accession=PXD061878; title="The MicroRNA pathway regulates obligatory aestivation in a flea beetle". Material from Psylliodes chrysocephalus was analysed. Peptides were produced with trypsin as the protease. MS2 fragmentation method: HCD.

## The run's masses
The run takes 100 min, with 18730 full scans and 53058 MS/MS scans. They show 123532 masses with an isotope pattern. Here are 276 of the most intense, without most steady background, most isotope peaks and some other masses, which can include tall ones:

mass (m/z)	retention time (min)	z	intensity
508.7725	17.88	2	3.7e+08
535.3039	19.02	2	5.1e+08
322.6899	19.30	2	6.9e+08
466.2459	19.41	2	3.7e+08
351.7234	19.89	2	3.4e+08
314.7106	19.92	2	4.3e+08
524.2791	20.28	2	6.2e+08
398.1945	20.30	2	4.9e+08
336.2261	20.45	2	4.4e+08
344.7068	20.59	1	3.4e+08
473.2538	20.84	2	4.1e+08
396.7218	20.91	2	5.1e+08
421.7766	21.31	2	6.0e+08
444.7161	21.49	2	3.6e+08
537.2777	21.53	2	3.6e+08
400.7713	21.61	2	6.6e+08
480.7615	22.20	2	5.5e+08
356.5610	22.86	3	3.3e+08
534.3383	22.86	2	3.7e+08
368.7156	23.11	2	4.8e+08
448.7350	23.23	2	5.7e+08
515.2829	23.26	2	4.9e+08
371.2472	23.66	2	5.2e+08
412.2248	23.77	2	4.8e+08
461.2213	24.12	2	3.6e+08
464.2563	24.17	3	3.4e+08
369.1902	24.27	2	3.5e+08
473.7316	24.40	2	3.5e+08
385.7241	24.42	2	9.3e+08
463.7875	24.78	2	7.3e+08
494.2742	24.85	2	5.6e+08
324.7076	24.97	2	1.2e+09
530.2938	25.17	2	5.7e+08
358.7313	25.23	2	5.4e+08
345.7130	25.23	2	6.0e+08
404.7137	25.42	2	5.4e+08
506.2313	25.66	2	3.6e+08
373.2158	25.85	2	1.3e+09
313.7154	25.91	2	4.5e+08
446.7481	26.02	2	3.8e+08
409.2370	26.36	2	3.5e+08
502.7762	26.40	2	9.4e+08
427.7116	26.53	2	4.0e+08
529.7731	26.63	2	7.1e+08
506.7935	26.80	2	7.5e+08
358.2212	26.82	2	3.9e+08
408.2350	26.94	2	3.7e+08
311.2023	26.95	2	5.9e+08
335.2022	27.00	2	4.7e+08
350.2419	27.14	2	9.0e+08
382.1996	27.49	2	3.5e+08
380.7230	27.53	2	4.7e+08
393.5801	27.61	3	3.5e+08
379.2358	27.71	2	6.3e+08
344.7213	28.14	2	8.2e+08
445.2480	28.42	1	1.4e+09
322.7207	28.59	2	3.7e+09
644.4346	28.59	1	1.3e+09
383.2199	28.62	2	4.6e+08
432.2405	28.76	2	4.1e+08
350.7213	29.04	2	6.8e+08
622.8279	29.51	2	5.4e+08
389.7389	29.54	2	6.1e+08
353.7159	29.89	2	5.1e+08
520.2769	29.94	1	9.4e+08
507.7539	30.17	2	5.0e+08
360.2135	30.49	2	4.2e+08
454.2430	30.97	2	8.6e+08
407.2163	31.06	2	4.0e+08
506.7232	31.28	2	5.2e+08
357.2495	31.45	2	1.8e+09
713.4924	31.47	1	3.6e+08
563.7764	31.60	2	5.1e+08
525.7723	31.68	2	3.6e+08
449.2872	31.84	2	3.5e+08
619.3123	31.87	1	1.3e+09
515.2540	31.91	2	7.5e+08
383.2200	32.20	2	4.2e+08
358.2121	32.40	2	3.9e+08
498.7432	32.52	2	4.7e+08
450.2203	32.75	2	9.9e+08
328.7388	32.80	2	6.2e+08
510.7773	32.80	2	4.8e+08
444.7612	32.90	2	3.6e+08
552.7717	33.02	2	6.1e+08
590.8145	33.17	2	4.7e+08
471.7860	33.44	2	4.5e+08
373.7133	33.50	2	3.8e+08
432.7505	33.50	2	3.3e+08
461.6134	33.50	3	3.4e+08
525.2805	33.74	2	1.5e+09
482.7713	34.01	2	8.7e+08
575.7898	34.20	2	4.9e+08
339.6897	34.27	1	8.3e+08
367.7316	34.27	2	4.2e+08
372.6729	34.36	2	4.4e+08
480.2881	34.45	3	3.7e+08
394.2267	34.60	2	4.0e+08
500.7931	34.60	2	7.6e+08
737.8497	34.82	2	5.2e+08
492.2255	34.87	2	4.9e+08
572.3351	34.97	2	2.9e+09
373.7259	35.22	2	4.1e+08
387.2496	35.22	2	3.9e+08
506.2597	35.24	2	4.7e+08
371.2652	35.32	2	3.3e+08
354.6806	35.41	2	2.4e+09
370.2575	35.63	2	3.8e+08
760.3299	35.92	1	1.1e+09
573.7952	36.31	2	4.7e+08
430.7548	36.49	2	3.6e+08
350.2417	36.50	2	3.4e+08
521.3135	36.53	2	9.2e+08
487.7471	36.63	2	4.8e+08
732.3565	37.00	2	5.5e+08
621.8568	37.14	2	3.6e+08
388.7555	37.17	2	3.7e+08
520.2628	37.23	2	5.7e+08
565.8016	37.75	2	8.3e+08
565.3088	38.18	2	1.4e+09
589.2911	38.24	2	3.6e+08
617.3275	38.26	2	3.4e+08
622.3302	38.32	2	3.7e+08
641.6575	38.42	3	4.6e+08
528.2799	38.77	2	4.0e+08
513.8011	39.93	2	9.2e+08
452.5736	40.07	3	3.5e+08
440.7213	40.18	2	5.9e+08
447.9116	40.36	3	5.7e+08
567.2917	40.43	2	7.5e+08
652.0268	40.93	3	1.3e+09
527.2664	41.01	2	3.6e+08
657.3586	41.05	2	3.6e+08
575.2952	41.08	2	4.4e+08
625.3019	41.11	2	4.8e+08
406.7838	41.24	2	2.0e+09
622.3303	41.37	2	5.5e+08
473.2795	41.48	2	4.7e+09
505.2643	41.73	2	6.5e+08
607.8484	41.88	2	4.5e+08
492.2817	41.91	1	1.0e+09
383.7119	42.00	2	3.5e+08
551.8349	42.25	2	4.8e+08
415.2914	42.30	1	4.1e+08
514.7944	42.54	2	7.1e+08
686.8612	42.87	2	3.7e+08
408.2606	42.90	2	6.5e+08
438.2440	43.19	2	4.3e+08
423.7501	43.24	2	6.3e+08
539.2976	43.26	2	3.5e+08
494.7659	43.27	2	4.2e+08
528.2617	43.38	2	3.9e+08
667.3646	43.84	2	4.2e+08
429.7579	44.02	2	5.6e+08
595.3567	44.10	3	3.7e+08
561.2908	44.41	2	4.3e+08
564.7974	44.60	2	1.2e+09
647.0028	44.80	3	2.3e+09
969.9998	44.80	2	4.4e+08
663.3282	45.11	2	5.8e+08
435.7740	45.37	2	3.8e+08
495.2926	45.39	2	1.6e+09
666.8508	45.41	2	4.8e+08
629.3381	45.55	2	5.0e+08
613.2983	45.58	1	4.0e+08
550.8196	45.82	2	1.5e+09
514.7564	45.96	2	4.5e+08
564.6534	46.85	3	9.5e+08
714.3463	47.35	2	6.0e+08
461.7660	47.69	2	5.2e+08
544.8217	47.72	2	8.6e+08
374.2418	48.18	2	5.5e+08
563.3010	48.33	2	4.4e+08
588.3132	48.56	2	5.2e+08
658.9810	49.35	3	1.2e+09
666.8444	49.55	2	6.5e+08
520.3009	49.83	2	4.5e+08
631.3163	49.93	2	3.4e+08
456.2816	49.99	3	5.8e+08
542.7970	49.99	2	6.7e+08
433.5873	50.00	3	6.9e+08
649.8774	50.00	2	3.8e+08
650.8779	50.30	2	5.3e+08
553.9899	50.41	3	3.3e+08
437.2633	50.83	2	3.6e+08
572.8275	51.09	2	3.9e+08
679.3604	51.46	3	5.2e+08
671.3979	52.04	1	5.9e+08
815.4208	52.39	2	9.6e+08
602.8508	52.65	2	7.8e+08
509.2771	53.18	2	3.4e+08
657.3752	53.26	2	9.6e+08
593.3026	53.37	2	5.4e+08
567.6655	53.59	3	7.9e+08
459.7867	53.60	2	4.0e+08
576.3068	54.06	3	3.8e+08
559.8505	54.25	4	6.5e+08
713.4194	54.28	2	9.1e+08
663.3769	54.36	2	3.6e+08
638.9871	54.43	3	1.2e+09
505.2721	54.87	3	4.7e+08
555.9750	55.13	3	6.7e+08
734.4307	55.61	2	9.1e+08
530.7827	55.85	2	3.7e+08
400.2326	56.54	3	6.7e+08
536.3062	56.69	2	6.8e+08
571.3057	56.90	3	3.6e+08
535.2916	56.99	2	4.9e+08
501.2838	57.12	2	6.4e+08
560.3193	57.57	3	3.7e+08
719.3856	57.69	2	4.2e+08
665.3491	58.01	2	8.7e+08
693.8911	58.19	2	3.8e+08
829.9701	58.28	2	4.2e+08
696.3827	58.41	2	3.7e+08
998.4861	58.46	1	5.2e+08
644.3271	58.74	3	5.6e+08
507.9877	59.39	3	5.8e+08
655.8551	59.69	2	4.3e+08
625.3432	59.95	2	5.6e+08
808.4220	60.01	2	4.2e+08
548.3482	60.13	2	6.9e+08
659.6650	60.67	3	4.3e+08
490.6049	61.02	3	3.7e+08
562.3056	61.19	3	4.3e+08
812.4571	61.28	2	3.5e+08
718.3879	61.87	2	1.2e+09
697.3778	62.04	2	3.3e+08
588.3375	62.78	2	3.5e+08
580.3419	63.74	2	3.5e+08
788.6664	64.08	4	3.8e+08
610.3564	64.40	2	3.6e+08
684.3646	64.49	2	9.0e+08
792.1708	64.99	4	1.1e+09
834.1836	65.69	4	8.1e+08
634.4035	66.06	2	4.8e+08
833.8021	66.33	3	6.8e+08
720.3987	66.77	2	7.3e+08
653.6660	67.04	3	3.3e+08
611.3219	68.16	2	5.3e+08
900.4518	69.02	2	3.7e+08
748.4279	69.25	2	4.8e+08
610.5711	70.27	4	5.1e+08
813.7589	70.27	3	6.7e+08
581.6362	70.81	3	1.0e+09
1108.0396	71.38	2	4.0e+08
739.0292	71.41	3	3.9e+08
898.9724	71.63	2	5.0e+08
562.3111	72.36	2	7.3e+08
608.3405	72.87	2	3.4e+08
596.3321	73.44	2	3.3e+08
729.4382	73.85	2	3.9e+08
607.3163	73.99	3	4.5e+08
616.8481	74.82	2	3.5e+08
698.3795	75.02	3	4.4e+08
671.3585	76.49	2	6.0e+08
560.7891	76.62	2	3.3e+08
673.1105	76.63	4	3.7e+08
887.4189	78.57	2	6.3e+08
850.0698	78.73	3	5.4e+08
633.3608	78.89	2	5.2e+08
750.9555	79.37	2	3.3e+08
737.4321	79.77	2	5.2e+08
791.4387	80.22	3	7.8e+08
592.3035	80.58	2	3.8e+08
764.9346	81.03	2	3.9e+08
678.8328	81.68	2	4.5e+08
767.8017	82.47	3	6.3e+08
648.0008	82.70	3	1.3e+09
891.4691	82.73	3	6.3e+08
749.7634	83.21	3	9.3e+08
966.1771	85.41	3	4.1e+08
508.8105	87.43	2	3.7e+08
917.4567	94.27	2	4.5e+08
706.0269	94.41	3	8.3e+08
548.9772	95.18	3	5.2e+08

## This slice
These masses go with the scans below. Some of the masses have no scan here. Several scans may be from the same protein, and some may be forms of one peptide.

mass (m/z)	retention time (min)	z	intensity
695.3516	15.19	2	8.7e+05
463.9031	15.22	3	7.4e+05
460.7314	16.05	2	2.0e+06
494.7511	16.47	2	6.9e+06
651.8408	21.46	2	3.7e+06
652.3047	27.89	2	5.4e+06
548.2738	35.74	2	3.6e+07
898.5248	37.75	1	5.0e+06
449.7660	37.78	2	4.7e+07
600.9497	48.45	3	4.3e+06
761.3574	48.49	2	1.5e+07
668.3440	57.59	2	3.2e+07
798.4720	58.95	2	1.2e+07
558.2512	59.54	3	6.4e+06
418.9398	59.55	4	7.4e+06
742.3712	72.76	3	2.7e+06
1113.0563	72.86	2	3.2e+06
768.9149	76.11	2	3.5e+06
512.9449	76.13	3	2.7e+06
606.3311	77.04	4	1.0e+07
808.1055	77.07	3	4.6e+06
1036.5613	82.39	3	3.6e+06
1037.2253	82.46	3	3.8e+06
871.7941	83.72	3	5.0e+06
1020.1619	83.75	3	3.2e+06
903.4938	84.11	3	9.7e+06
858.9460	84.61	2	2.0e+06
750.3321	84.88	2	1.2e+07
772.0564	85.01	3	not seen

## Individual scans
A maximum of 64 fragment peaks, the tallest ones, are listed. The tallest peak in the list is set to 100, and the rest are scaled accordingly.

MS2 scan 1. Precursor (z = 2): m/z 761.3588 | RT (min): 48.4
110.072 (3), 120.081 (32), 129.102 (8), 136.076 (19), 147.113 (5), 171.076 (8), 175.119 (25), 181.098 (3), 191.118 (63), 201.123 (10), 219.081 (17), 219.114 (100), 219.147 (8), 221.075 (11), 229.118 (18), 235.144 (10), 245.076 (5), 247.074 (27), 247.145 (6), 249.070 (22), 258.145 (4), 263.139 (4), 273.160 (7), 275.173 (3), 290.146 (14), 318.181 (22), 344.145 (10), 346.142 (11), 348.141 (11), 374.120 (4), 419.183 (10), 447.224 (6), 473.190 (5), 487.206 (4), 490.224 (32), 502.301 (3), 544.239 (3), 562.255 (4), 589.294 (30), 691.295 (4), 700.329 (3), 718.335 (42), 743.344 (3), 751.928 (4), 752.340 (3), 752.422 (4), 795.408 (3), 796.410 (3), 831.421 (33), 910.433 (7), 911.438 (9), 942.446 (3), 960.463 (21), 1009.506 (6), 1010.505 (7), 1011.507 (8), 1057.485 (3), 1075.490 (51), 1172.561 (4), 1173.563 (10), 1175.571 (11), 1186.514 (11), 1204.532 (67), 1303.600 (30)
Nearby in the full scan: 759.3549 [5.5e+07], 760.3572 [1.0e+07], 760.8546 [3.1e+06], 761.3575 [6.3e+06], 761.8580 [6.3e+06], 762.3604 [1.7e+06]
Best match: AFVEDELEVAEDR (99%)
Source protein: Tropomyosin (PSYICH_LOCUS13360, A0A9P0GL25)
Assignments: immonium F at 120.081, y1 at 175.119, a2 at 191.118, internal-VE-CO at 201.123, b2 at 219.114, internal-FV-CO at 219.147, internal-VE at 229.118, internal-ED at 245.076, internal-FV at 247.145, y2 at 290.146, b3 at 318.181, internal-VED at 344.145, internal-EDE at 374.120, b4 at 447.224, internal-VEDE at 473.190, internal-EDEL at 487.206, y4 at 490.224, b5-H2O at 544.239, b5 at 562.255, y5 at 589.294, b6 at 691.295, y6-H2O at 700.329, y6 at 718.335, y7 at 831.421, y8-H2O at 942.446, y8 at 960.463, y9-H2O at 1057.485, y9 at 1075.490, y10-H2O at 1186.514, y10 at 1204.532, y11 at 1303.600

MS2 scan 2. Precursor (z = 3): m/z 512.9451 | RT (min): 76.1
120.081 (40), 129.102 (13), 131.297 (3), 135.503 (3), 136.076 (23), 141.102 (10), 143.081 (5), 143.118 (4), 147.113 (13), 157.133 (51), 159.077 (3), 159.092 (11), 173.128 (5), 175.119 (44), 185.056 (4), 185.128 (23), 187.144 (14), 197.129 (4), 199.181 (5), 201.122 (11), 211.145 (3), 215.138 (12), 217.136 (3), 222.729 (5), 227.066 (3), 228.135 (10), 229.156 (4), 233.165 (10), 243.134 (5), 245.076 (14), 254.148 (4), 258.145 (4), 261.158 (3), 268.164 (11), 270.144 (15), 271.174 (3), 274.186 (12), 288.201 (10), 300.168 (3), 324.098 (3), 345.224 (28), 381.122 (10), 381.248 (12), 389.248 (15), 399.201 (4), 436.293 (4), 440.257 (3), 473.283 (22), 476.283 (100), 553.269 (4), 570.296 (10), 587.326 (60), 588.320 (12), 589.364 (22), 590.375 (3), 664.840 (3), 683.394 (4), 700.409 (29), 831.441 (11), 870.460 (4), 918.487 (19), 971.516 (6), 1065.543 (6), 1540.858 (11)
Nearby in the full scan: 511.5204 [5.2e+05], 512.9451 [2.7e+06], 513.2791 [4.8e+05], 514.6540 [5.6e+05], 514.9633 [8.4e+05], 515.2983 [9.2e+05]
Best match: ALSSLFSMLNQAVR (99%)
Source protein: Dynein heavy chain, cytoplasmic (PSYICH_LOCUS14417, A0A9P0D5D5)
Assignments: immonium F at 120.081, a2 at 157.133, internal-LS-CO at 173.128, y1 at 175.119, b2 at 185.128, internal-LS at 201.122, internal-LN at 228.135, internal-LF-CO at 233.165, b3-H2O at 254.148, internal-LF at 261.158, y2 at 274.186, y3 at 345.224, y4 at 473.283, y5-NH3 at 570.296, y5 at 587.326, y6 at 700.409, y7 at 831.441, y8 at 918.487, y9 at 1065.543

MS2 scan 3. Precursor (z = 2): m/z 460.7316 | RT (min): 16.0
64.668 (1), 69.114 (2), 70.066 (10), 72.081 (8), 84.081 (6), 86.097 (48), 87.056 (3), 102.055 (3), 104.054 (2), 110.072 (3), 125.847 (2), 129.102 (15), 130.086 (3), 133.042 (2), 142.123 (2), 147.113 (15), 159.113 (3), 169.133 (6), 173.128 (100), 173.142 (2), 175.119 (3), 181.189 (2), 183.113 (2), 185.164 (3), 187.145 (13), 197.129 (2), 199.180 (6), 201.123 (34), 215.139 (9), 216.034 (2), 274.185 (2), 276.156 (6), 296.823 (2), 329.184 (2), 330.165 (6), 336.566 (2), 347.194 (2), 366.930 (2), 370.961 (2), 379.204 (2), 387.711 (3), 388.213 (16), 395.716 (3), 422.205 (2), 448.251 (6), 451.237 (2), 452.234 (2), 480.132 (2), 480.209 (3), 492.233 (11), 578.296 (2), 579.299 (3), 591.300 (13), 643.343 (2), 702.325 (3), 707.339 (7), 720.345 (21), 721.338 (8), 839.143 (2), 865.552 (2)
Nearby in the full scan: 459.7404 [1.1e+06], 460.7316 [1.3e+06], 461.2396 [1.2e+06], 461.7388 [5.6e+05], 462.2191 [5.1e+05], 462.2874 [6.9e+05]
Best match: SLEVSEEK (80%)
Source protein: Tropomyosin (PSYICH_LOCUS13360, A0A9P0GL25), if the peptide is right
Assignments: immonium V at 72.081, immonium K-NH3 at 84.081, immonium L/I at 86.097, immonium E at 102.055, y1-H2O at 129.102, y1-NH3 at 130.086, y1 at 147.113, a2 at 173.128, b2-H2O at 183.113, b2 at 201.123, y2 at 276.156, b3 at 330.165, y4 at 492.233, y5 at 591.300, y6-H2O at 702.325, y6 at 720.345

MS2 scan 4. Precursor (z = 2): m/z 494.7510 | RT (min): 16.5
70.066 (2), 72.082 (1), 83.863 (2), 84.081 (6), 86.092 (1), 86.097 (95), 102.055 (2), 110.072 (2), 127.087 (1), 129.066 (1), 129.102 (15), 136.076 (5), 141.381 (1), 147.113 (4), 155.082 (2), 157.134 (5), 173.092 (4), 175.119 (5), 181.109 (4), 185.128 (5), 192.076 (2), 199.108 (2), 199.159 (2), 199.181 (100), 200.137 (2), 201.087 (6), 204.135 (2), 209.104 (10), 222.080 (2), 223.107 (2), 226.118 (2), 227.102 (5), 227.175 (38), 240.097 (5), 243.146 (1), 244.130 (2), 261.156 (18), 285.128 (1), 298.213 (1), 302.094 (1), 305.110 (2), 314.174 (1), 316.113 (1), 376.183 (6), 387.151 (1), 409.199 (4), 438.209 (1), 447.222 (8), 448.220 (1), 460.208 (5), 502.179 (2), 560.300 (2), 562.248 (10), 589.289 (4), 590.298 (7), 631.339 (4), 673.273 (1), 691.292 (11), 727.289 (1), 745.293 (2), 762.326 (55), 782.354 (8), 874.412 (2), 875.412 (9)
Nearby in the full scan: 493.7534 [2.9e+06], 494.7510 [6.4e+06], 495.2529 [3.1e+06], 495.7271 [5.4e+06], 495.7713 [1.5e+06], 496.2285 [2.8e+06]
Best match: LLAEDADNK (99%)
Source protein: Tropomyosin (PSYICH_LOCUS13360, A0A9P0GL25)
Assignments: immonium K-NH3 at 84.081, immonium L/I at 86.097, immonium E at 102.055, y1-H2O at 129.102, y1 at 147.113, internal-LA-CO at 157.134, internal-AE-CO at 173.092, internal-LA at 185.128, a2 at 199.181, internal-AE at 201.087, b2 at 227.175, y2-H2O at 243.146, y2-NH3 at 244.130, y2 at 261.156, b3 at 298.213, internal-LAE at 314.174, internal-AED at 316.113, y3 at 376.183, internal-AEDA at 387.151, y8++ at 438.209, y4 at 447.222, y5 at 562.248, y6-H2O at 673.273, y6 at 691.292, y7-NH3 at 745.293, y7 at 762.326, y8 at 875.412

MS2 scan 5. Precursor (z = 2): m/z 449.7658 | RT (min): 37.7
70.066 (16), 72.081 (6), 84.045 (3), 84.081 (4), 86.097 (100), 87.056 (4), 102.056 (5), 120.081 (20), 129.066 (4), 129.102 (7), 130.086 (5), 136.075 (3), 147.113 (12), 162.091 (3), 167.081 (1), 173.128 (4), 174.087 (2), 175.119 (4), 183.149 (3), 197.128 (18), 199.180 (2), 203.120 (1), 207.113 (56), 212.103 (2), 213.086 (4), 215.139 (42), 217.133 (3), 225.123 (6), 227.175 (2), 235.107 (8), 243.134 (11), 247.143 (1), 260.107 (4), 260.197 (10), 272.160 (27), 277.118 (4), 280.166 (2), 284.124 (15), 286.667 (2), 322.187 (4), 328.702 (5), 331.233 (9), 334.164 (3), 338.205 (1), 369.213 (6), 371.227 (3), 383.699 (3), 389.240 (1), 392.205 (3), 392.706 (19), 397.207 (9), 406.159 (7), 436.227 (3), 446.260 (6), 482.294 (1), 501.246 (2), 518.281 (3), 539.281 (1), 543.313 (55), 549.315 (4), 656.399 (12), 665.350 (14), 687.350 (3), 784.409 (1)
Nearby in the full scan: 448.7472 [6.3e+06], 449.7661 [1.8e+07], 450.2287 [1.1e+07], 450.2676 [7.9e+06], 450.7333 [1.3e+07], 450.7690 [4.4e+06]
Best match: EILPDALK (99%)
Source protein: Uncharacterized protein (PSYICH_LOCUS5190, A0A9P0CS76)
Assignments: immonium P at 70.066, immonium E-H2O at 84.045, immonium K-NH3 at 84.081, immonium L/I at 86.097, a1 at 102.056, y1-H2O at 129.102, y1-NH3 at 130.086, y1 at 147.113, internal-IL-CO at 199.180, internal-PD at 213.086, a2 at 215.139, b2-H2O at 225.123, internal-IL at 227.175, b2 at 243.134, y2 at 260.197, y5++ at 272.160, internal-PDA at 284.124, y6++ at 328.702, y3 at 331.233, b3-H2O at 338.205, internal-LPDA at 397.207, y4 at 446.260, y5 at 543.313, y6 at 656.399

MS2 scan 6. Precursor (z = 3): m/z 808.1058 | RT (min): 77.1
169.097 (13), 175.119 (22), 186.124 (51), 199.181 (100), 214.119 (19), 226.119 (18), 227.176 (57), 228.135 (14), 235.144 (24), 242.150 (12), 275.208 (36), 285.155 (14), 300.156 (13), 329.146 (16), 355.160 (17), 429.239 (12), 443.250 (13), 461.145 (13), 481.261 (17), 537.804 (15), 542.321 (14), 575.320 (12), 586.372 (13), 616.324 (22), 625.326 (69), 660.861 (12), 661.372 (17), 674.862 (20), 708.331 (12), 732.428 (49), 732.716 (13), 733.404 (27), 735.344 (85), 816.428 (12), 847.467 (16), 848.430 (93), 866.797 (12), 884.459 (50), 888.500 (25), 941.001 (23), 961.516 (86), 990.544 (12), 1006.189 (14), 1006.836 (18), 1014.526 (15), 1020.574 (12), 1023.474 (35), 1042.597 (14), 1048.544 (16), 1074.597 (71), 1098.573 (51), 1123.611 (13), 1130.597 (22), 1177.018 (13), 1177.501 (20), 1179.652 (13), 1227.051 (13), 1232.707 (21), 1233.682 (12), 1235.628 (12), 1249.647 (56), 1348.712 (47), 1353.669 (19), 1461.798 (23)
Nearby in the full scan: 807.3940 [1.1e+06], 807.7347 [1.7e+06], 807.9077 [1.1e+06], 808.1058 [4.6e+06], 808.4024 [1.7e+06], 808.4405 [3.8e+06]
Best match: LLTDVLHDLNDVLLIC(cam)QGDKK (99%)
Source protein: Dynein heavy chain, cytoplasmic (PSYICH_LOCUS14417, A0A9P0D5D5)
Assignments: a2 at 199.181, b2 at 227.176, internal-LN at 228.135, y2 at 275.208, internal-NDV at 329.146, internal-LTDV at 429.239, b4 at 443.250, internal-C(cam)QGD at 461.145, y8++ at 481.261, y9++ at 537.804, b5 at 542.321, y5 at 575.320, b11-H2O++ at 616.324, b11++ at 625.326, b12++ at 674.862, y19+++ at 732.716, y6 at 735.344, y7 at 848.430, y15++ at 884.459, y16++ at 941.001, y8 at 961.516, y17++ at 990.544, b9 at 1020.574, y9 at 1074.597, y19++ at 1098.573, b11 at 1249.647, b12 at 1348.712, b13 at 1461.798

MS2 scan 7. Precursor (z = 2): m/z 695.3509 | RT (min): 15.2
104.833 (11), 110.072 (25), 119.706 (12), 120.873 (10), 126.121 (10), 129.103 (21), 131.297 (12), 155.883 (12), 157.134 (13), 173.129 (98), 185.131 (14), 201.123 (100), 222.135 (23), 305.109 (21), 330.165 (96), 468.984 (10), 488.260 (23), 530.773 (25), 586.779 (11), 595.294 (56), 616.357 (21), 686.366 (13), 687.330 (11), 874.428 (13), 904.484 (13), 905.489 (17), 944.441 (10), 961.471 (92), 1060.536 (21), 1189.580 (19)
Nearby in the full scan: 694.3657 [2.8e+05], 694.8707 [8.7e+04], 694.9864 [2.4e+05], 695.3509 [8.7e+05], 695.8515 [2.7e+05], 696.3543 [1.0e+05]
Best match: SLEVSEEKANQR (99%)
Source protein: Tropomyosin (PSYICH_LOCUS13360, A0A9P0GL25)
Assignments: a2 at 173.129, b2 at 201.123, b3 at 330.165, y4 at 488.260, y9++ at 530.773, y10-NH3++ at 586.779, y10++ at 595.294, y5 at 616.357, y8-NH3 at 944.441, y8 at 961.471, y9 at 1060.536, y10 at 1189.580

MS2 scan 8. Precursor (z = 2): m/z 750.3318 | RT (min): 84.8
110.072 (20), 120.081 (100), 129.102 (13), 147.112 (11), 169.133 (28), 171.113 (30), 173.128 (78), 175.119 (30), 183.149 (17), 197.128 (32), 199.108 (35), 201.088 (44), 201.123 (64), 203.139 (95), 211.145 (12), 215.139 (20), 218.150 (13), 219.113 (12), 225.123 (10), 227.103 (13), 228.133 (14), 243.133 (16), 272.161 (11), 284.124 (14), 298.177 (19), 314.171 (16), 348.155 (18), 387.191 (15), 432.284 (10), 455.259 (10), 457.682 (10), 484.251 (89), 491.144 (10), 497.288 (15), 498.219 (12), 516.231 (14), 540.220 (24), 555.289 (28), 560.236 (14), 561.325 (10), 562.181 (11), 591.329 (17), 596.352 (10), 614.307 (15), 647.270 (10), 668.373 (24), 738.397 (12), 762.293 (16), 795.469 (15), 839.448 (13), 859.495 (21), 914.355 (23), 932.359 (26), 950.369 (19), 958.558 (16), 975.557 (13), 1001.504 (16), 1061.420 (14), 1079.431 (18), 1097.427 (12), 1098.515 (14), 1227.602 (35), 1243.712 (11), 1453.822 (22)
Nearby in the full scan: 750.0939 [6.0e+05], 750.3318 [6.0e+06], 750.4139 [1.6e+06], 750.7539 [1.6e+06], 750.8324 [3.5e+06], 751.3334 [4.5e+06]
Best match: SLADEMDSTFAELA (99%)
Source protein: Tropomyosin (PSYICH_LOCUS13360, A0A9P0GL25)
Assignments: immonium F at 120.081, a2 at 173.128, b2 at 201.123, y2 at 203.139, b3 at 272.161, y3-H2O at 314.171, internal-FAE at 348.155, b4 at 387.191, internal-DEMD at 491.144, b5-H2O at 498.219, b5 at 516.231, b6 at 647.270, b7 at 762.293, b9-H2O at 932.359, b9 at 950.369, b10-H2O at 1079.431, b10 at 1097.427

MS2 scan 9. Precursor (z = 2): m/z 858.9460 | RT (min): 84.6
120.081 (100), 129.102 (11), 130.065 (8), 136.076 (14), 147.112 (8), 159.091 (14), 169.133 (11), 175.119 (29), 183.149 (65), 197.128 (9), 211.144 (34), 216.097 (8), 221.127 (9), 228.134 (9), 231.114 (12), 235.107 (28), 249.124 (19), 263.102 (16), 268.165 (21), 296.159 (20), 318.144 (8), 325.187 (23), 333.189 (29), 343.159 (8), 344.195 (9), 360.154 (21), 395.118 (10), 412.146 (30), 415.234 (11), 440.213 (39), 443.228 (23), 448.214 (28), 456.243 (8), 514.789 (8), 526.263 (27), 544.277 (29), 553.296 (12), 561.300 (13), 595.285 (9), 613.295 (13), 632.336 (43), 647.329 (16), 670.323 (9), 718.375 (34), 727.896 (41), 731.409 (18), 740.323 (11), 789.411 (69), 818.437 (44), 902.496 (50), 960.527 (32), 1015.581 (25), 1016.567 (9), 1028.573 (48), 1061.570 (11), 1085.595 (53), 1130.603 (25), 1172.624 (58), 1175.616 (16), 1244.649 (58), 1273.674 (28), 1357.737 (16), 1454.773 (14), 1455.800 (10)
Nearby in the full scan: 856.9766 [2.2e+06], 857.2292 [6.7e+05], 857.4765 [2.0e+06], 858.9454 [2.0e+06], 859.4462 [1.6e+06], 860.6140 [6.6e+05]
Best match: DFPINDLLAATELER (99%)
Source protein: Dynein heavy chain, cytoplasmic (PSYICH_LOCUS14417, A0A9P0D5D5)
Assignments: immonium F at 120.081, y1 at 175.119, a2 at 235.107, b2 at 263.102, internal-PIN at 325.187, internal-IND at 343.159, b3 at 360.154, internal-PIND at 440.213, internal-INDL at 456.243, internal-PINDL at 553.296, y5 at 647.329, y6 at 718.375, y13++ at 727.896, y7 at 789.411, y8 at 902.496, y9 at 1015.581, y10 at 1130.603, y11 at 1244.649, y12 at 1357.737, y13 at 1454.773

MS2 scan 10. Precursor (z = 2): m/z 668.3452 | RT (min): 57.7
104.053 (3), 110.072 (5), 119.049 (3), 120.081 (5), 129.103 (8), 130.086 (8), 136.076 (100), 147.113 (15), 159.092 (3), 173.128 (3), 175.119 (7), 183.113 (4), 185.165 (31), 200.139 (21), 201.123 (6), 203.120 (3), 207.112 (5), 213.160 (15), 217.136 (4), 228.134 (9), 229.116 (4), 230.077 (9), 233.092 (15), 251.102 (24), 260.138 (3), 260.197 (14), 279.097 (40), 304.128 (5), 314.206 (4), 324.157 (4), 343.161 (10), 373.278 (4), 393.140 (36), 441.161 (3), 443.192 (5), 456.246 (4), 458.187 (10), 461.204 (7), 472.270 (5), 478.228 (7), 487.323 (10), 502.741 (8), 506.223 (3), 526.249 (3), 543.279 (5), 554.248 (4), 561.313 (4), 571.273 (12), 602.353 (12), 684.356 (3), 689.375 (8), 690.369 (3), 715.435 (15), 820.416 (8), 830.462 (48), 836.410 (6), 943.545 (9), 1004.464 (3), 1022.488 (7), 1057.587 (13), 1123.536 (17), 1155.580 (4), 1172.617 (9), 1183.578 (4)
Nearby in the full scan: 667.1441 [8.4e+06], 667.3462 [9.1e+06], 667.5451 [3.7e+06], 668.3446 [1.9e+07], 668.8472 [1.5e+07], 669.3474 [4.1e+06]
Best match: YDNIDLDNIIK (99%)
Source protein: Uncharacterized protein (PSYICH_LOCUS5190, A0A9P0CS76)
Assignments: y1-H2O at 129.103, y1-NH3 at 130.086, immonium Y at 136.076, y1 at 147.113, internal-NI-CO at 200.139, internal-ID-CO at 201.123, internal-NI at 228.134, internal-ID at 229.116, internal-DN at 230.077, a2 at 251.102, y2 at 260.197, b2 at 279.097, internal-DNI at 343.161, y3 at 373.278, b3 at 393.140, internal-NIDL at 456.246, internal-DNID at 458.187, a4 at 478.228, y4 at 487.323, b4 at 506.223, y5 at 602.353, y6 at 715.435, y7 at 830.462, y8 at 943.545, y9 at 1057.587, y10-NH3 at 1155.580, y10 at 1172.617

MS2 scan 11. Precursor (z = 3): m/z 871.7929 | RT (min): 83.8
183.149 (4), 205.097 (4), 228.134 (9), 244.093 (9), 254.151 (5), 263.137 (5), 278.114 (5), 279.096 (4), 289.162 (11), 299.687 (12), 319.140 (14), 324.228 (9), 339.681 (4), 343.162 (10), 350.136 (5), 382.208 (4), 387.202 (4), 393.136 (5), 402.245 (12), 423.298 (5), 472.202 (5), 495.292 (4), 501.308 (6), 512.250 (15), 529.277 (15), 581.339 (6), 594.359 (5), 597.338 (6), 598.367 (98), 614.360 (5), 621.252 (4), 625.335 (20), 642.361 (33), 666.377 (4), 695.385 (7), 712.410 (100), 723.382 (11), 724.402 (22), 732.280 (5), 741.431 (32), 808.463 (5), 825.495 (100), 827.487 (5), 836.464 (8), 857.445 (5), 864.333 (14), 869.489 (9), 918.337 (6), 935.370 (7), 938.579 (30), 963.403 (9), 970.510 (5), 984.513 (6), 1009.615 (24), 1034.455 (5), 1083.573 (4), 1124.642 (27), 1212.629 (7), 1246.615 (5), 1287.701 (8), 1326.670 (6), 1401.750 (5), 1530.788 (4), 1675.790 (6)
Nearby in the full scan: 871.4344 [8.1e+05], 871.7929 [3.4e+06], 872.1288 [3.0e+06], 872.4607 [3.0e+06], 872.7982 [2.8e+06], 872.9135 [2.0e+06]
Best match: FGNPLLVQDVENYDAILNPVLNR (99%)
Source protein: Dynein heavy chain, cytoplasmic (PSYICH_LOCUS14417, A0A9P0D5D5)
Assignments: b2 at 205.097, internal-VQ at 228.134, internal-QD at 244.093, internal-NY at 278.114, internal-YD at 279.096, y2 at 289.162, y5++ at 299.687, b3 at 319.140, internal-PLL at 324.228, internal-VQD at 343.162, internal-YDA at 350.136, internal-GNPL at 382.208, y3 at 402.245, internal-PLLV at 423.298, internal-QDVE at 472.202, b5-NH3 at 512.250, b5 at 529.277, y5-NH3 at 581.339, y5 at 598.367, b6-NH3 at 625.335, b6 at 642.361, y6-NH3 at 695.385, y6 at 712.410, b7-NH3 at 724.402, b7 at 741.431, y7-NH3 at 808.463, y7 at 825.495, b8 at 869.489, y8 at 938.579, b9 at 984.513, y9 at 1009.615, y10 at 1124.642, b11 at 1212.629, y11 at 1287.701, b12 at 1326.670, y12 at 1401.750, y13 at 1530.788, b15 at 1675.790

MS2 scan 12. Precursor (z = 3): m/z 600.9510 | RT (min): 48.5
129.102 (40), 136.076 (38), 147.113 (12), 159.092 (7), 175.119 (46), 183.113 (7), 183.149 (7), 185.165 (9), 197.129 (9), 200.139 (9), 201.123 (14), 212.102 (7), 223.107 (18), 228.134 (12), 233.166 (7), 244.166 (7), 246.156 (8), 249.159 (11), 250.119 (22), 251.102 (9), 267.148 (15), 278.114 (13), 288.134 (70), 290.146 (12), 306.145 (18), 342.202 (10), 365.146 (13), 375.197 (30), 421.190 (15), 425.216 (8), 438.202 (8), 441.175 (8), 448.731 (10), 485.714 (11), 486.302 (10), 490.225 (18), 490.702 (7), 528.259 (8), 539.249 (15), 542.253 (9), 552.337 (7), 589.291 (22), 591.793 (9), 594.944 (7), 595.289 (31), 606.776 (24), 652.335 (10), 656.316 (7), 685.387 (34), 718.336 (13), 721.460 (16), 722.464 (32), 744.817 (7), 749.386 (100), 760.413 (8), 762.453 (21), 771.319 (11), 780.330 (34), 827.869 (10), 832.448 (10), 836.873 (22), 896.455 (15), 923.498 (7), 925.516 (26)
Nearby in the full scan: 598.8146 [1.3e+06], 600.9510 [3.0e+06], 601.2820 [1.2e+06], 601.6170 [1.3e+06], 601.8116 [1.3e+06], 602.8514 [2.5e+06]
Compared with scan 1, this peptide measures about 279.13 Da heavier. Shared peaks include that scan's y1, y2, y4, y5 and y6.
Best match: KLAFVEDELEVAEDR with a potassium ion in place of a proton (+37.956 Da); the site is not settled (90%)
Source protein: Tropomyosin (PSYICH_LOCUS13360, A0A9P0GL25)
Assignments: y1 at 175.119, y2 at 290.146, internal-LEV at 342.202, b8++ at 485.714, y4 at 490.225, y8-H2O++ at 490.702, b9++ at 542.253, y5 at 589.291, precursor-H2O+++ at 594.944, b10++ at 606.776, b11++ at 656.316, y6 at 718.336, y12++ at 744.817, y13-H2O++ at 771.319, y13++ at 780.330, y14-H2O++ at 827.869, y14++ at 836.873

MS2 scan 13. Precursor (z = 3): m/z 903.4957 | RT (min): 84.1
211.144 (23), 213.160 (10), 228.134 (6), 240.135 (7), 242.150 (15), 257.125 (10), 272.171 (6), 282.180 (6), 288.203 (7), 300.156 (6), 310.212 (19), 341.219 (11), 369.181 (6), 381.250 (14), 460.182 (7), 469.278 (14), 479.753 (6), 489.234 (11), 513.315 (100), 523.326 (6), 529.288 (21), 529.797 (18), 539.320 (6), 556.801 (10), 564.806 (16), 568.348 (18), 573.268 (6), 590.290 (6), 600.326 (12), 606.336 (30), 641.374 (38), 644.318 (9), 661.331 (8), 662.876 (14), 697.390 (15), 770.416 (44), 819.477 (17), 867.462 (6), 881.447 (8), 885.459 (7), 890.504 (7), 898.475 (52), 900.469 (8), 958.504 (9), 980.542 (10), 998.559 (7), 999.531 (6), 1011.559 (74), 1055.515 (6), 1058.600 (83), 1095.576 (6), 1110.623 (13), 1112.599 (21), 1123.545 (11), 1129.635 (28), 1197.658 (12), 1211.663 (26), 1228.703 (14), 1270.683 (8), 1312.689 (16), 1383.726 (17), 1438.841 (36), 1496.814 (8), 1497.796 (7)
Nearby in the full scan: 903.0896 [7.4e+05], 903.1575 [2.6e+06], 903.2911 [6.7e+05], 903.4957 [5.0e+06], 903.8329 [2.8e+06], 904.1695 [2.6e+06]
Best match: VLQQVESTLNVLADSVLQEQPQLR picked at isotope +1 (99%)
Source protein: Dynein heavy chain, cytoplasmic (PSYICH_LOCUS14417, A0A9P0D5D5)
Assignments: b2 at 213.160, internal-QV at 228.134, internal-LQ at 242.150, internal-QQ at 257.125, y2 at 288.203, internal-LAD at 300.156, b3 at 341.219, b4 at 469.278, y4 at 513.315, b5 at 568.348, y5 at 641.374, b6 at 697.390, y6 at 770.416, b8-H2O at 867.462, y7-NH3 at 881.447, y7 at 898.475, b9-H2O at 980.542, b9 at 998.559, y8 at 1011.559, b10-NH3 at 1095.576, y9 at 1110.623, b10 at 1112.599, y10 at 1197.658, b11 at 1211.663, y11 at 1312.689, y12 at 1383.726, y13 at 1496.814

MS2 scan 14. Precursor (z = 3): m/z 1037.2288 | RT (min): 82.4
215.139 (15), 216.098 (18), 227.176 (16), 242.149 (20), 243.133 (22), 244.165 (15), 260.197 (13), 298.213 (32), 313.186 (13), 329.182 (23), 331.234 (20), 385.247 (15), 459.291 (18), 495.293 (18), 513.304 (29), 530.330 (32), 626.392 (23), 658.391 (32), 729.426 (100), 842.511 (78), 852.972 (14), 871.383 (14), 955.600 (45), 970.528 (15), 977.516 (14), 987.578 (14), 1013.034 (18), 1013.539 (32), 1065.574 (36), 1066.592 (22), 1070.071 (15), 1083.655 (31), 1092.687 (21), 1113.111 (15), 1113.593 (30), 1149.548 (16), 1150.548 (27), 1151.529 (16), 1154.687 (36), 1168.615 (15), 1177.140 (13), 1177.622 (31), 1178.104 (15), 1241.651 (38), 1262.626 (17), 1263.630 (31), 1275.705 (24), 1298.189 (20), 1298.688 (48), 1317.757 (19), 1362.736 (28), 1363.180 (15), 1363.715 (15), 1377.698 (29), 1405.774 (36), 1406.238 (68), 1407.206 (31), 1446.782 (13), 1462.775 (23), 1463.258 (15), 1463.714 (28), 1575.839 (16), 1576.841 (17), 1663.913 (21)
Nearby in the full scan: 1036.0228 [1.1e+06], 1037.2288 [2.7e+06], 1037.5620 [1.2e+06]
Best match: ALISQLEQSIASYKEEYAQLIAQAQAIK picked at isotope +2 (99%)
Source protein: Dynein heavy chain, cytoplasmic (PSYICH_LOCUS14417, A0A9P0D5D5)
Assignments: internal-LE-CO at 215.139, internal-SQ at 216.098, internal-LI at 227.176, internal-QL at 242.149, internal-LE at 243.133, y2 at 260.197, b3 at 298.213, internal-AQL at 313.186, internal-ISQ at 329.182, y3 at 331.234, b4 at 385.247, y4 at 459.291, b5-H2O at 495.293, b5 at 513.304, y5 at 530.330, b6 at 626.392, y6 at 658.391, y7 at 729.426, y8 at 842.511, y9 at 955.600, b9 at 970.528, y17++ at 977.516, y18++ at 1013.034, y18++ 13C at 1013.539, b10-NH3 at 1066.592, y10 at 1083.655, y20++ at 1113.111, y11 at 1154.687, y21-NH3++ at 1168.615, y21++ at 1177.140, y23++ at 1298.189, y23++ 13C at 1298.688, y12 at 1317.757, y13 at 1446.782, y14 at 1575.839, y14 13C at 1576.841

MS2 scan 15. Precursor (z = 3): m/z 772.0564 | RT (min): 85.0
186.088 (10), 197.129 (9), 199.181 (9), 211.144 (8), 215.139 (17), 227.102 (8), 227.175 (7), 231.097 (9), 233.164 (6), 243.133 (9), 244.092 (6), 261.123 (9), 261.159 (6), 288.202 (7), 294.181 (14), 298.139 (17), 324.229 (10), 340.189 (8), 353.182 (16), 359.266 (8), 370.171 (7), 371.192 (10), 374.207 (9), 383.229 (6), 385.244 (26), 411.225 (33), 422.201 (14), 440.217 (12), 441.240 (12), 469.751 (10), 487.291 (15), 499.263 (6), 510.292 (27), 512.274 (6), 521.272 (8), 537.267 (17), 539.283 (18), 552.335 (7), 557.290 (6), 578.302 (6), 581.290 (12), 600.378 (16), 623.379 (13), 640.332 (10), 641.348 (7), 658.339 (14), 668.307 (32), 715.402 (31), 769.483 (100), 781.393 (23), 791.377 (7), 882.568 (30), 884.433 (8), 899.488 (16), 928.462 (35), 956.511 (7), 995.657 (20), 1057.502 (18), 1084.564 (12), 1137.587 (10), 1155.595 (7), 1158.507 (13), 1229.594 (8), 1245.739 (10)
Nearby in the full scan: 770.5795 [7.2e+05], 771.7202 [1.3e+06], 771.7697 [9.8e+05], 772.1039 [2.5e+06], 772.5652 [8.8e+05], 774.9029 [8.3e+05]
Best match: YPLIIDPSGQATEFIMNEFK picked at isotope +1 (98%)
Source protein: Dynein heavy chain, cytoplasmic (PSYICH_LOCUS14417, A0A9P0D5D5)
Assignments: b2 at 261.123, y2 at 294.181, internal-PLI at 324.229, internal-PSGQ at 370.171, b3 at 374.207, b4 at 487.291, y4 at 537.267, internal-PLIID at 552.335, b5 at 600.378, y5 at 668.307, b6 at 715.402, y6 at 781.393, b8 at 899.488, y7 at 928.462, b9 at 956.511, y8 at 1057.502, b10 at 1084.564, b11-H2O at 1137.587, b11 at 1155.595, y10 at 1229.594

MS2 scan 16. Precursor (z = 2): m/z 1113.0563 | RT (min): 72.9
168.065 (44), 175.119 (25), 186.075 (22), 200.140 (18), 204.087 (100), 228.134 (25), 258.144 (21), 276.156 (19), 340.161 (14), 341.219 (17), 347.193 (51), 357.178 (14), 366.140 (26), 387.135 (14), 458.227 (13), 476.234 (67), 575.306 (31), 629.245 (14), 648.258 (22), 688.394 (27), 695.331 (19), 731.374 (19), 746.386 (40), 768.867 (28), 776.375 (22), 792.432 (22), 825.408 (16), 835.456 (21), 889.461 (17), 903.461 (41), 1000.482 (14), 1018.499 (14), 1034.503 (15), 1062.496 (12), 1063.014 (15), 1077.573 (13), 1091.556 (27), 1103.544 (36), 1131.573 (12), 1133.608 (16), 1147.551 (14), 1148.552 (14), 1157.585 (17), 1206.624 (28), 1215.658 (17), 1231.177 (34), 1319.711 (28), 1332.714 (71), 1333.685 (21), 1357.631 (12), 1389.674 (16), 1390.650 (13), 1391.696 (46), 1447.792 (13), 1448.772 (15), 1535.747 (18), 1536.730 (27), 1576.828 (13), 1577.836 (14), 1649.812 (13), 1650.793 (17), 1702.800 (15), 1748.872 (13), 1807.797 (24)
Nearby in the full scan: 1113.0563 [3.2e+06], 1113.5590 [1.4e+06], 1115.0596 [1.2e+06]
Best match: LLNFSDGSPYEILHDYVSR (85%)
Source protein: Dynein heavy chain, cytoplasmic (PSYICH_LOCUS14417, A0A9P0D5D5)
Assignments: y1 at 175.119, b3 at 341.219, y6 at 776.375, y7 at 889.461, y9 at 1131.573, y11 at 1391.696, y13 at 1535.747, y14 at 1650.793

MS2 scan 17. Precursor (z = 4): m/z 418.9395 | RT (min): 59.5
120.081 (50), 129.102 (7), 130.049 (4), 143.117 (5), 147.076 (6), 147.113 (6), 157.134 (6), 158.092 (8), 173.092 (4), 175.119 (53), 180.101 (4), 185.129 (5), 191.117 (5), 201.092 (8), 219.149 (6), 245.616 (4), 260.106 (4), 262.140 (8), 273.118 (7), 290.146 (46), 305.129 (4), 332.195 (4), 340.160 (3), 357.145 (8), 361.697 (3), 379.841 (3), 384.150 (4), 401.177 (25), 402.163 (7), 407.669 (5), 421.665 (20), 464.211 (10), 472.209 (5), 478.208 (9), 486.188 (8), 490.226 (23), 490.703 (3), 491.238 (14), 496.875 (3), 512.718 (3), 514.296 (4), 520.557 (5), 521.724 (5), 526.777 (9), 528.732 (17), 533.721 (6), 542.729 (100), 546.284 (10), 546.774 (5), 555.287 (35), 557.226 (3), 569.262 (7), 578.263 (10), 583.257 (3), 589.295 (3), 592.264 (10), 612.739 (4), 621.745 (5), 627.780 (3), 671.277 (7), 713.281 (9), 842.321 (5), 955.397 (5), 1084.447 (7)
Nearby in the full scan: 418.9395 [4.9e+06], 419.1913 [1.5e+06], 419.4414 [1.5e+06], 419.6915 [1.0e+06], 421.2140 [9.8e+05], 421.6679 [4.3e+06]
Compared with scan 1, the neutral mass is about 151.03 Da heavier. The peaks in common include scan 1's y1, y2, y4 and y5. Shifted by that mass: that scan's b5 to 713.281 (b6 here), b6 to 842.321 (b7 here).
Best match: LAFVEDELEVAEDR with a calcium ion in place of two protons (+37.947 Da) (unlocalised) (90%)
Source protein: Tropomyosin (PSYICH_LOCUS13360, A0A9P0GL25)
Assignments: immonium F at 120.081, a2 at 157.134, y1-NH3 at 158.092, y1 at 175.119, b2 at 185.129, y3-H2O++ at 201.092, y4++ at 245.616, y2-NH3 at 273.118, y2 at 290.146, b3 at 332.195, y3-H2O at 401.177, y3-NH3 at 402.163, y4-H2O at 472.209, y4 at 490.226, y9++ at 557.226, y5 at 589.295, y10-H2O++ at 612.739, y10++ at 621.745, y11++ at 671.277, b6 at 713.281, b7 at 842.321, b8 at 955.397, b9 at 1084.447

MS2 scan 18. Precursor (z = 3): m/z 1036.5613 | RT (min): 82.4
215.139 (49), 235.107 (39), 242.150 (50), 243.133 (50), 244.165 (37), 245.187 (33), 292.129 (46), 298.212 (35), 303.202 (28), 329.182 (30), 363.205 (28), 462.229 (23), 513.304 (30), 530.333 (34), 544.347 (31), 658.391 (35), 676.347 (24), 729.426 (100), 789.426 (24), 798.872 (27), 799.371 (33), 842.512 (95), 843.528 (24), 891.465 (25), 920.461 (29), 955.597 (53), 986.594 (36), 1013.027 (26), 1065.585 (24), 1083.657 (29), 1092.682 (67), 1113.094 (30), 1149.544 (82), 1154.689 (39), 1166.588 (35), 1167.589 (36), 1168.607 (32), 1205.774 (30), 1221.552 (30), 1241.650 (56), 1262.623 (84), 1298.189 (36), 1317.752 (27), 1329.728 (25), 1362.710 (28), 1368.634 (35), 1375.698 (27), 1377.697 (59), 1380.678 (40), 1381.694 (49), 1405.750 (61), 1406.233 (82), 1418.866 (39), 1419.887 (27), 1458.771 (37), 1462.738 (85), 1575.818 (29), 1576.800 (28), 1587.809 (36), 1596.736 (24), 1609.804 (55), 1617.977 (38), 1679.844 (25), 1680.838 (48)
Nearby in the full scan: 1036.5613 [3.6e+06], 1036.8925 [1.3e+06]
Best match: ALISQLEQSIASYKEEYAQLIAQAQAIK (90%)
Source protein: Dynein heavy chain, cytoplasmic (PSYICH_LOCUS14417, A0A9P0D5D5)
Assignments: b3 at 298.212, internal-ISQ at 329.182, b5 at 513.304, y5 at 530.333, y6 at 658.391, y7 at 729.426, y8 at 842.512, y9 at 955.597, b18++ at 1013.027, b10-H2O at 1065.585, y10 at 1083.657, y20++ at 1113.094, y11 at 1154.689, y21-NH3++ at 1168.607, y23++ at 1298.189, y12 at 1317.752, y25++ at 1405.750, y14 at 1575.818

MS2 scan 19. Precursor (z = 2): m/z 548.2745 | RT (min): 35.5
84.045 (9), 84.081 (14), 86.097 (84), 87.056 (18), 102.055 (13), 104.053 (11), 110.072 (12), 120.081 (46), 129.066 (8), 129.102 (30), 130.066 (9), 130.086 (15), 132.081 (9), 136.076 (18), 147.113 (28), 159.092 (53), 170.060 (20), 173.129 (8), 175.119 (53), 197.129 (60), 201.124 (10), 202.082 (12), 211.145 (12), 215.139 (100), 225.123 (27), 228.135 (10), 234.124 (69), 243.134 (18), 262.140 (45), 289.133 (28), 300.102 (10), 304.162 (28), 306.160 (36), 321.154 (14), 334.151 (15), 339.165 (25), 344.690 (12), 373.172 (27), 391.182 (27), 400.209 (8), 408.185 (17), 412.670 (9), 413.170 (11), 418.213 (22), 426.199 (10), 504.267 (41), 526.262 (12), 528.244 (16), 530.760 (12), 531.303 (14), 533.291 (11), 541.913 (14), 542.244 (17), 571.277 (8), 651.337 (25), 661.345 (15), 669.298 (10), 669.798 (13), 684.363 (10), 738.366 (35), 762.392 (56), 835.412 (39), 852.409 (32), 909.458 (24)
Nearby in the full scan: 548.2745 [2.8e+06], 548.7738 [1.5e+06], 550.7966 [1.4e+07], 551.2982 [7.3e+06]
Best match: WFTQQVMR (98%)
Source protein: Dynein heavy chain, cytoplasmic (PSYICH_LOCUS14417, A0A9P0D5D5)
Assignments: immonium Q-NH3 at 84.045, immonium M at 104.053, immonium F at 120.081, immonium W at 159.092, y1 at 175.119, y2-NH3 at 289.133, y2 at 306.160, y4 at 533.291, y5 at 661.345, y6 at 762.392, y7 at 909.458
Another precursor seems to contribute: ELNSFLEDK (2+, m/z 547.77): y1 at 147.113, b2 at 243.134, y2 at 262.140, y3 at 391.182, y4 at 504.267, y5 at 651.337, y6 at 738.366, y7 at 852.409

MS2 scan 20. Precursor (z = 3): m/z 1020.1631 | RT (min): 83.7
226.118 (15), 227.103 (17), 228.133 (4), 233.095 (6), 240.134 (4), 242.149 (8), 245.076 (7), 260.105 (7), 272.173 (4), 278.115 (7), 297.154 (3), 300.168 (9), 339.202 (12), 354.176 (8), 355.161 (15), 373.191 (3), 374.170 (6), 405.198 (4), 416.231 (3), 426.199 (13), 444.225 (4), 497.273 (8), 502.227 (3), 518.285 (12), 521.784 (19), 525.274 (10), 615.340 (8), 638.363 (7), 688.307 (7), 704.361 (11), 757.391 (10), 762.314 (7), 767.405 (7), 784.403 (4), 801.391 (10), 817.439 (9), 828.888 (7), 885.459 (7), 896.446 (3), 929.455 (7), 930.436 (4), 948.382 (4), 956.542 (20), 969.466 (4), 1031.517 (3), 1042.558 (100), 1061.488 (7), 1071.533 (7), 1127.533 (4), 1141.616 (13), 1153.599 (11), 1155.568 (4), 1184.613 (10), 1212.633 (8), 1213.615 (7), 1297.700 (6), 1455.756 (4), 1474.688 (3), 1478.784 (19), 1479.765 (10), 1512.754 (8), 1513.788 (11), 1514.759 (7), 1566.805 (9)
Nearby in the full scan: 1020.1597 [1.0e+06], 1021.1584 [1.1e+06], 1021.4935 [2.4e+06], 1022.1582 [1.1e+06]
Best match: EMPEFGAWLQQSSPEQAVPQLWIEEK picked at isotope +1 (90%)
Source protein: Dynein heavy chain, cytoplasmic (PSYICH_LOCUS14417, A0A9P0D5D5)
Assignments: a2 at 233.095, internal-PQL at 339.202, internal-PEQ at 355.161, internal-PEF at 374.170, y3 at 405.198, internal-PEQA at 426.199, internal-PEFGA at 502.227, y4 at 518.285, y8++ at 521.784, internal-PQLWI at 638.363, internal-PEFGAW at 688.307, y5 at 704.361, b7 at 762.314, internal-PQLWIE at 767.405, y6 at 817.439, b8 at 948.382, y8 at 1042.558, b9 at 1061.488, y9 at 1141.616, y21++ at 1212.633, y13 at 1566.805

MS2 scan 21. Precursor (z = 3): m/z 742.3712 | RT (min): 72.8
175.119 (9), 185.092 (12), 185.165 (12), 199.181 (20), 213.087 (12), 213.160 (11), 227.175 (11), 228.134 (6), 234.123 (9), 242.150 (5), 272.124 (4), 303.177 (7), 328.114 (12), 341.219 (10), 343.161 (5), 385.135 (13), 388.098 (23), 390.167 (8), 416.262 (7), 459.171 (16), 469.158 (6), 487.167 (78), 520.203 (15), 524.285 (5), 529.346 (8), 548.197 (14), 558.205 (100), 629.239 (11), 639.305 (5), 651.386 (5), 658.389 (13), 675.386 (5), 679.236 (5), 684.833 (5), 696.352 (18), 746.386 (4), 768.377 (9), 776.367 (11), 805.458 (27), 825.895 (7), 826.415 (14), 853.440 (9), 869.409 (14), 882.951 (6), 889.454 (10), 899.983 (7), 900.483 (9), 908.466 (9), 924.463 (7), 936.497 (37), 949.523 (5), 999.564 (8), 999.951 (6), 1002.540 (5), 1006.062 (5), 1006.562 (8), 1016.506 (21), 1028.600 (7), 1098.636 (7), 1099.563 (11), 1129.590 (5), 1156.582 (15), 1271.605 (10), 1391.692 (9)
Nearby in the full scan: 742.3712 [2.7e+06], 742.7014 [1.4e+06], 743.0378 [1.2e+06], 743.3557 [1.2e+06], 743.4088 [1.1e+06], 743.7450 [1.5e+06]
Same neutral mass as scan 16, in a different charge state and at about the same time. Recurring here: that scan's b3, y1, y6, y7 and y11.
Best match: LLNFSDGSPYEILHDYVSR (99%)
Source protein: Dynein heavy chain, cytoplasmic (PSYICH_LOCUS14417, A0A9P0D5D5)
Assignments: y1 at 175.119, a2 at 199.181, b2 at 227.175, b3 at 341.219, y4 at 524.285, y5 at 639.305, y11++ at 696.352, y13++ at 768.377, y6 at 776.367, y14++ at 825.895, y15++ at 869.409, y7 at 889.454, y17++ at 999.951, y8 at 1002.540, y11 at 1391.692

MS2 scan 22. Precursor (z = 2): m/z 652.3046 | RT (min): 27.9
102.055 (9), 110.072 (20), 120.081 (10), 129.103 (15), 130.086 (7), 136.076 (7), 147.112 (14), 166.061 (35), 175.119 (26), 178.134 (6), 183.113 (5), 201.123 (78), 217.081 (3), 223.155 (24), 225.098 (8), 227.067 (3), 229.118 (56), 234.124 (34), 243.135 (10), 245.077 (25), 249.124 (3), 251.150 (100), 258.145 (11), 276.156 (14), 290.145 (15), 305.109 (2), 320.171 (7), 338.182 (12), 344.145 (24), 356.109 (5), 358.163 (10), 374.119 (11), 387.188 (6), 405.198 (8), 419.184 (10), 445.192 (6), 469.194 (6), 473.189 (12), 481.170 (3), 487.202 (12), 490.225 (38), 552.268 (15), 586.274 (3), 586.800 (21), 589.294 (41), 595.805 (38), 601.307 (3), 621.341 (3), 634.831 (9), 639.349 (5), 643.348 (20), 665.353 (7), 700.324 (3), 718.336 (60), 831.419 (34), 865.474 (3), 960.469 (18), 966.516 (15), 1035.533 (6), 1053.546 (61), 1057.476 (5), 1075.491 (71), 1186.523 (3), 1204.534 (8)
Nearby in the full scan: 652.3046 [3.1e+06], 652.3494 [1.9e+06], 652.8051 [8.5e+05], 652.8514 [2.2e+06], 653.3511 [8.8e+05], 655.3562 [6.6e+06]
Compared with scan 1, the neutral mass is about 218.11 Da lighter. The peaks in common include scan 1's y2, y4, y5, y6, y7, y8, y9 and y10. Moved by the same mass: that scan's b4 to 229.118 (b2 here), b5 to 344.145 (b3 here), b6 to 473.189 (b4 here).
Best match: VEDELEVAEDR (99%)
Source protein: Tropomyosin (PSYICH_LOCUS13360, A0A9P0GL25)
Assignments: immonium E at 102.055, y1 at 175.119, a2 at 201.123, internal-ED-CO at 217.081, internal-ED-H2O at 227.067, b2 at 229.118, internal-EL at 243.135, internal-ED at 245.077, y2 at 290.145, b3 at 344.145, internal-EDE-H2O at 356.109, internal-DEL at 358.163, internal-EDE at 374.119, y3 at 419.184, a4 at 445.192, b4 at 473.189, internal-EDEL at 487.202, y4 at 490.225, b5 at 586.274, y5 at 589.294, y6-H2O at 700.324, y6 at 718.336, y7 at 831.419, y8 at 960.469, y9-H2O at 1057.476, y9 at 1075.491, y10-H2O at 1186.523, y10 at 1204.534

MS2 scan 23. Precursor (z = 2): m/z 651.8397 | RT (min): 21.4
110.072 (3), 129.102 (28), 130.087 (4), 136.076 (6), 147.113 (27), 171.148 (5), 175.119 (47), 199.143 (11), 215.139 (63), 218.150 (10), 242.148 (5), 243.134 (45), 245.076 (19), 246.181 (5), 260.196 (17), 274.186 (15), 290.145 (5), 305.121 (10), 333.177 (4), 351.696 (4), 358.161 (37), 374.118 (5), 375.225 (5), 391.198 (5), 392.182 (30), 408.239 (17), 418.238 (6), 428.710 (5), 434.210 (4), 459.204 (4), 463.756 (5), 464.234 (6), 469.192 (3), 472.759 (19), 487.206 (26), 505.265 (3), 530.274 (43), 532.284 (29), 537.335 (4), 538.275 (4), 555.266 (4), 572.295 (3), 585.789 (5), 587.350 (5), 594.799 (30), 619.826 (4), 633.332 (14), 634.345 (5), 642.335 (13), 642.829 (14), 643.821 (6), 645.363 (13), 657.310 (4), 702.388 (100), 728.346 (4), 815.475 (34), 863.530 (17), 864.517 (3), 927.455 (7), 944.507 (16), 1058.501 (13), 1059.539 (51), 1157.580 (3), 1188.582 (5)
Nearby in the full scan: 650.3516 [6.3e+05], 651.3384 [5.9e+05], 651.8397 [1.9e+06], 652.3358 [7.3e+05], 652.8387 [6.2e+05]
Best match: LEDELGINKDR picked at isotope +1 (99%)
Source protein: Tropomyosin (PSYICH_LOCUS13360, A0A9P0GL25)
Assignments: y1 at 175.119, a2 at 215.139, b2 at 243.134, internal-ED at 245.076, y2 at 290.145, y6++ at 351.696, b3 at 358.161, internal-EDE at 374.118, y7++ at 408.239, y3 at 418.238, a4 at 459.204, y8-H2O++ at 463.756, b4-H2O at 469.192, y8++ at 472.759, b4 at 487.206, y9++ at 530.274, y4 at 532.284, y10-H2O++ at 585.789, y10++ at 594.799, precursor-H2O++ at 642.335, precursor-NH3++ at 642.829, y5 at 645.363, b6 at 657.310, y6 at 702.388, y7 at 815.475, y8 at 944.507, y9 at 1059.539, y10 at 1188.582

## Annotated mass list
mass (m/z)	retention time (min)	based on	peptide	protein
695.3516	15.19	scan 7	SLEVSEEKANQR	Tropomyosin (A0A9P0GL25)
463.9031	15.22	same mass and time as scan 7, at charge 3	SLEVSEEKANQR	Tropomyosin (A0A9P0GL25)
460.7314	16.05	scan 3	SLEVSEEK (uncertain)	Tropomyosin (A0A9P0GL25), if the peptide is right
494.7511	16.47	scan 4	LLAEDADNK	Tropomyosin (A0A9P0GL25)
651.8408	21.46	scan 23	LEDELGINKDR picked at isotope +1	Tropomyosin (A0A9P0GL25)
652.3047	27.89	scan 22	VEDELEVAEDR	Tropomyosin (A0A9P0GL25)
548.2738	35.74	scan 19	WFTQQVMR	Dynein heavy chain, cytoplasmic (A0A9P0D5D5)
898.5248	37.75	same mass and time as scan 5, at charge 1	EILPDALK	Uncharacterized protein (A0A9P0CS76)
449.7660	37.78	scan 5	EILPDALK	Uncharacterized protein (A0A9P0CS76)
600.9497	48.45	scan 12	KLAFVEDELEVAEDR plus a potassium ion in place of a proton (+37.956 Da), site not determined	Tropomyosin (A0A9P0GL25)
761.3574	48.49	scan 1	AFVEDELEVAEDR	Tropomyosin (A0A9P0GL25)
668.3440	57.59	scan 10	YDNIDLDNIIK	Uncharacterized protein (A0A9P0CS76)
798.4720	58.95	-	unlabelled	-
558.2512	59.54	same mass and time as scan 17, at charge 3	LAFVEDELEVAEDR plus a calcium ion in place of two protons (+37.947 Da), site not determined	Tropomyosin (A0A9P0GL25)
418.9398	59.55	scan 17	LAFVEDELEVAEDR plus a calcium ion in place of two protons (+37.947 Da), site not determined	Tropomyosin (A0A9P0GL25)
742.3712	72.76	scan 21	LLNFSDGSPYEILHDYVSR	Dynein heavy chain, cytoplasmic (A0A9P0D5D5)
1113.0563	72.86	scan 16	LLNFSDGSPYEILHDYVSR	Dynein heavy chain, cytoplasmic (A0A9P0D5D5)
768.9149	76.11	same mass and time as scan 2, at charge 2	ALSSLFSMLNQAVR	Dynein heavy chain, cytoplasmic (A0A9P0D5D5)
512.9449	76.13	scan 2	ALSSLFSMLNQAVR	Dynein heavy chain, cytoplasmic (A0A9P0D5D5)
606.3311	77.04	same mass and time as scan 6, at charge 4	LLTDVLHDLNDVLLIC(cam)QGDKK	Dynein heavy chain, cytoplasmic (A0A9P0D5D5)
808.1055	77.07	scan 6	LLTDVLHDLNDVLLIC(cam)QGDKK	Dynein heavy chain, cytoplasmic (A0A9P0D5D5)
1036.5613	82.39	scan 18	ALISQLEQSIASYKEEYAQLIAQAQAIK	Dynein heavy chain, cytoplasmic (A0A9P0D5D5)
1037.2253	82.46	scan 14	ALISQLEQSIASYKEEYAQLIAQAQAIK picked at isotope +2	Dynein heavy chain, cytoplasmic (A0A9P0D5D5)
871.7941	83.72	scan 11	FGNPLLVQDVENYDAILNPVLNR	Dynein heavy chain, cytoplasmic (A0A9P0D5D5)
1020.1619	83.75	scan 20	EMPEFGAWLQQSSPEQAVPQLWIEEK picked at isotope +1	Dynein heavy chain, cytoplasmic (A0A9P0D5D5)
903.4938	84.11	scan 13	VLQQVESTLNVLADSVLQEQPQLR picked at isotope +1	Dynein heavy chain, cytoplasmic (A0A9P0D5D5)
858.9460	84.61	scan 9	DFPINDLLAATELER	Dynein heavy chain, cytoplasmic (A0A9P0D5D5)
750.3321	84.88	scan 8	SLADEMDSTFAELA	Tropomyosin (A0A9P0GL25)
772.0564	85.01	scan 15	YPLIIDPSGQATEFIMNEFK picked at isotope +1	Dynein heavy chain, cytoplasmic (A0A9P0D5D5)

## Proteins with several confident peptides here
- Scans 1, 4, 7, 8, 12, 17, 22 and 23: 8 peptides of Tropomyosin (PSYICH_LOCUS13360, A0A9P0GL25). These scans cover residues 153-161, 168-182, 206-217, 256-266 and 269-282 of its 284 residues. Scan 3 may belong here too.
- Scans 2, 6, 9, 11, 13, 14, 15, 16, 18, 19, 20 and 21: 10 peptides of Dynein heavy chain, cytoplasmic (PSYICH_LOCUS14417, A0A9P0D5D5). These scans cover residues 138-156, 339-353, 1774-1797, 2445-2458, 3044-3051, 3426-3453, 3577-3596, 3620-3642, 3945-3970 and 4419-4439 of its 4647 residues.
- Scans 5 and 10: 2 peptides of Uncharacterized protein (PSYICH_LOCUS5190, A0A9P0CS76). These scans cover residues 29-39 and 66-73 of its 130 residues.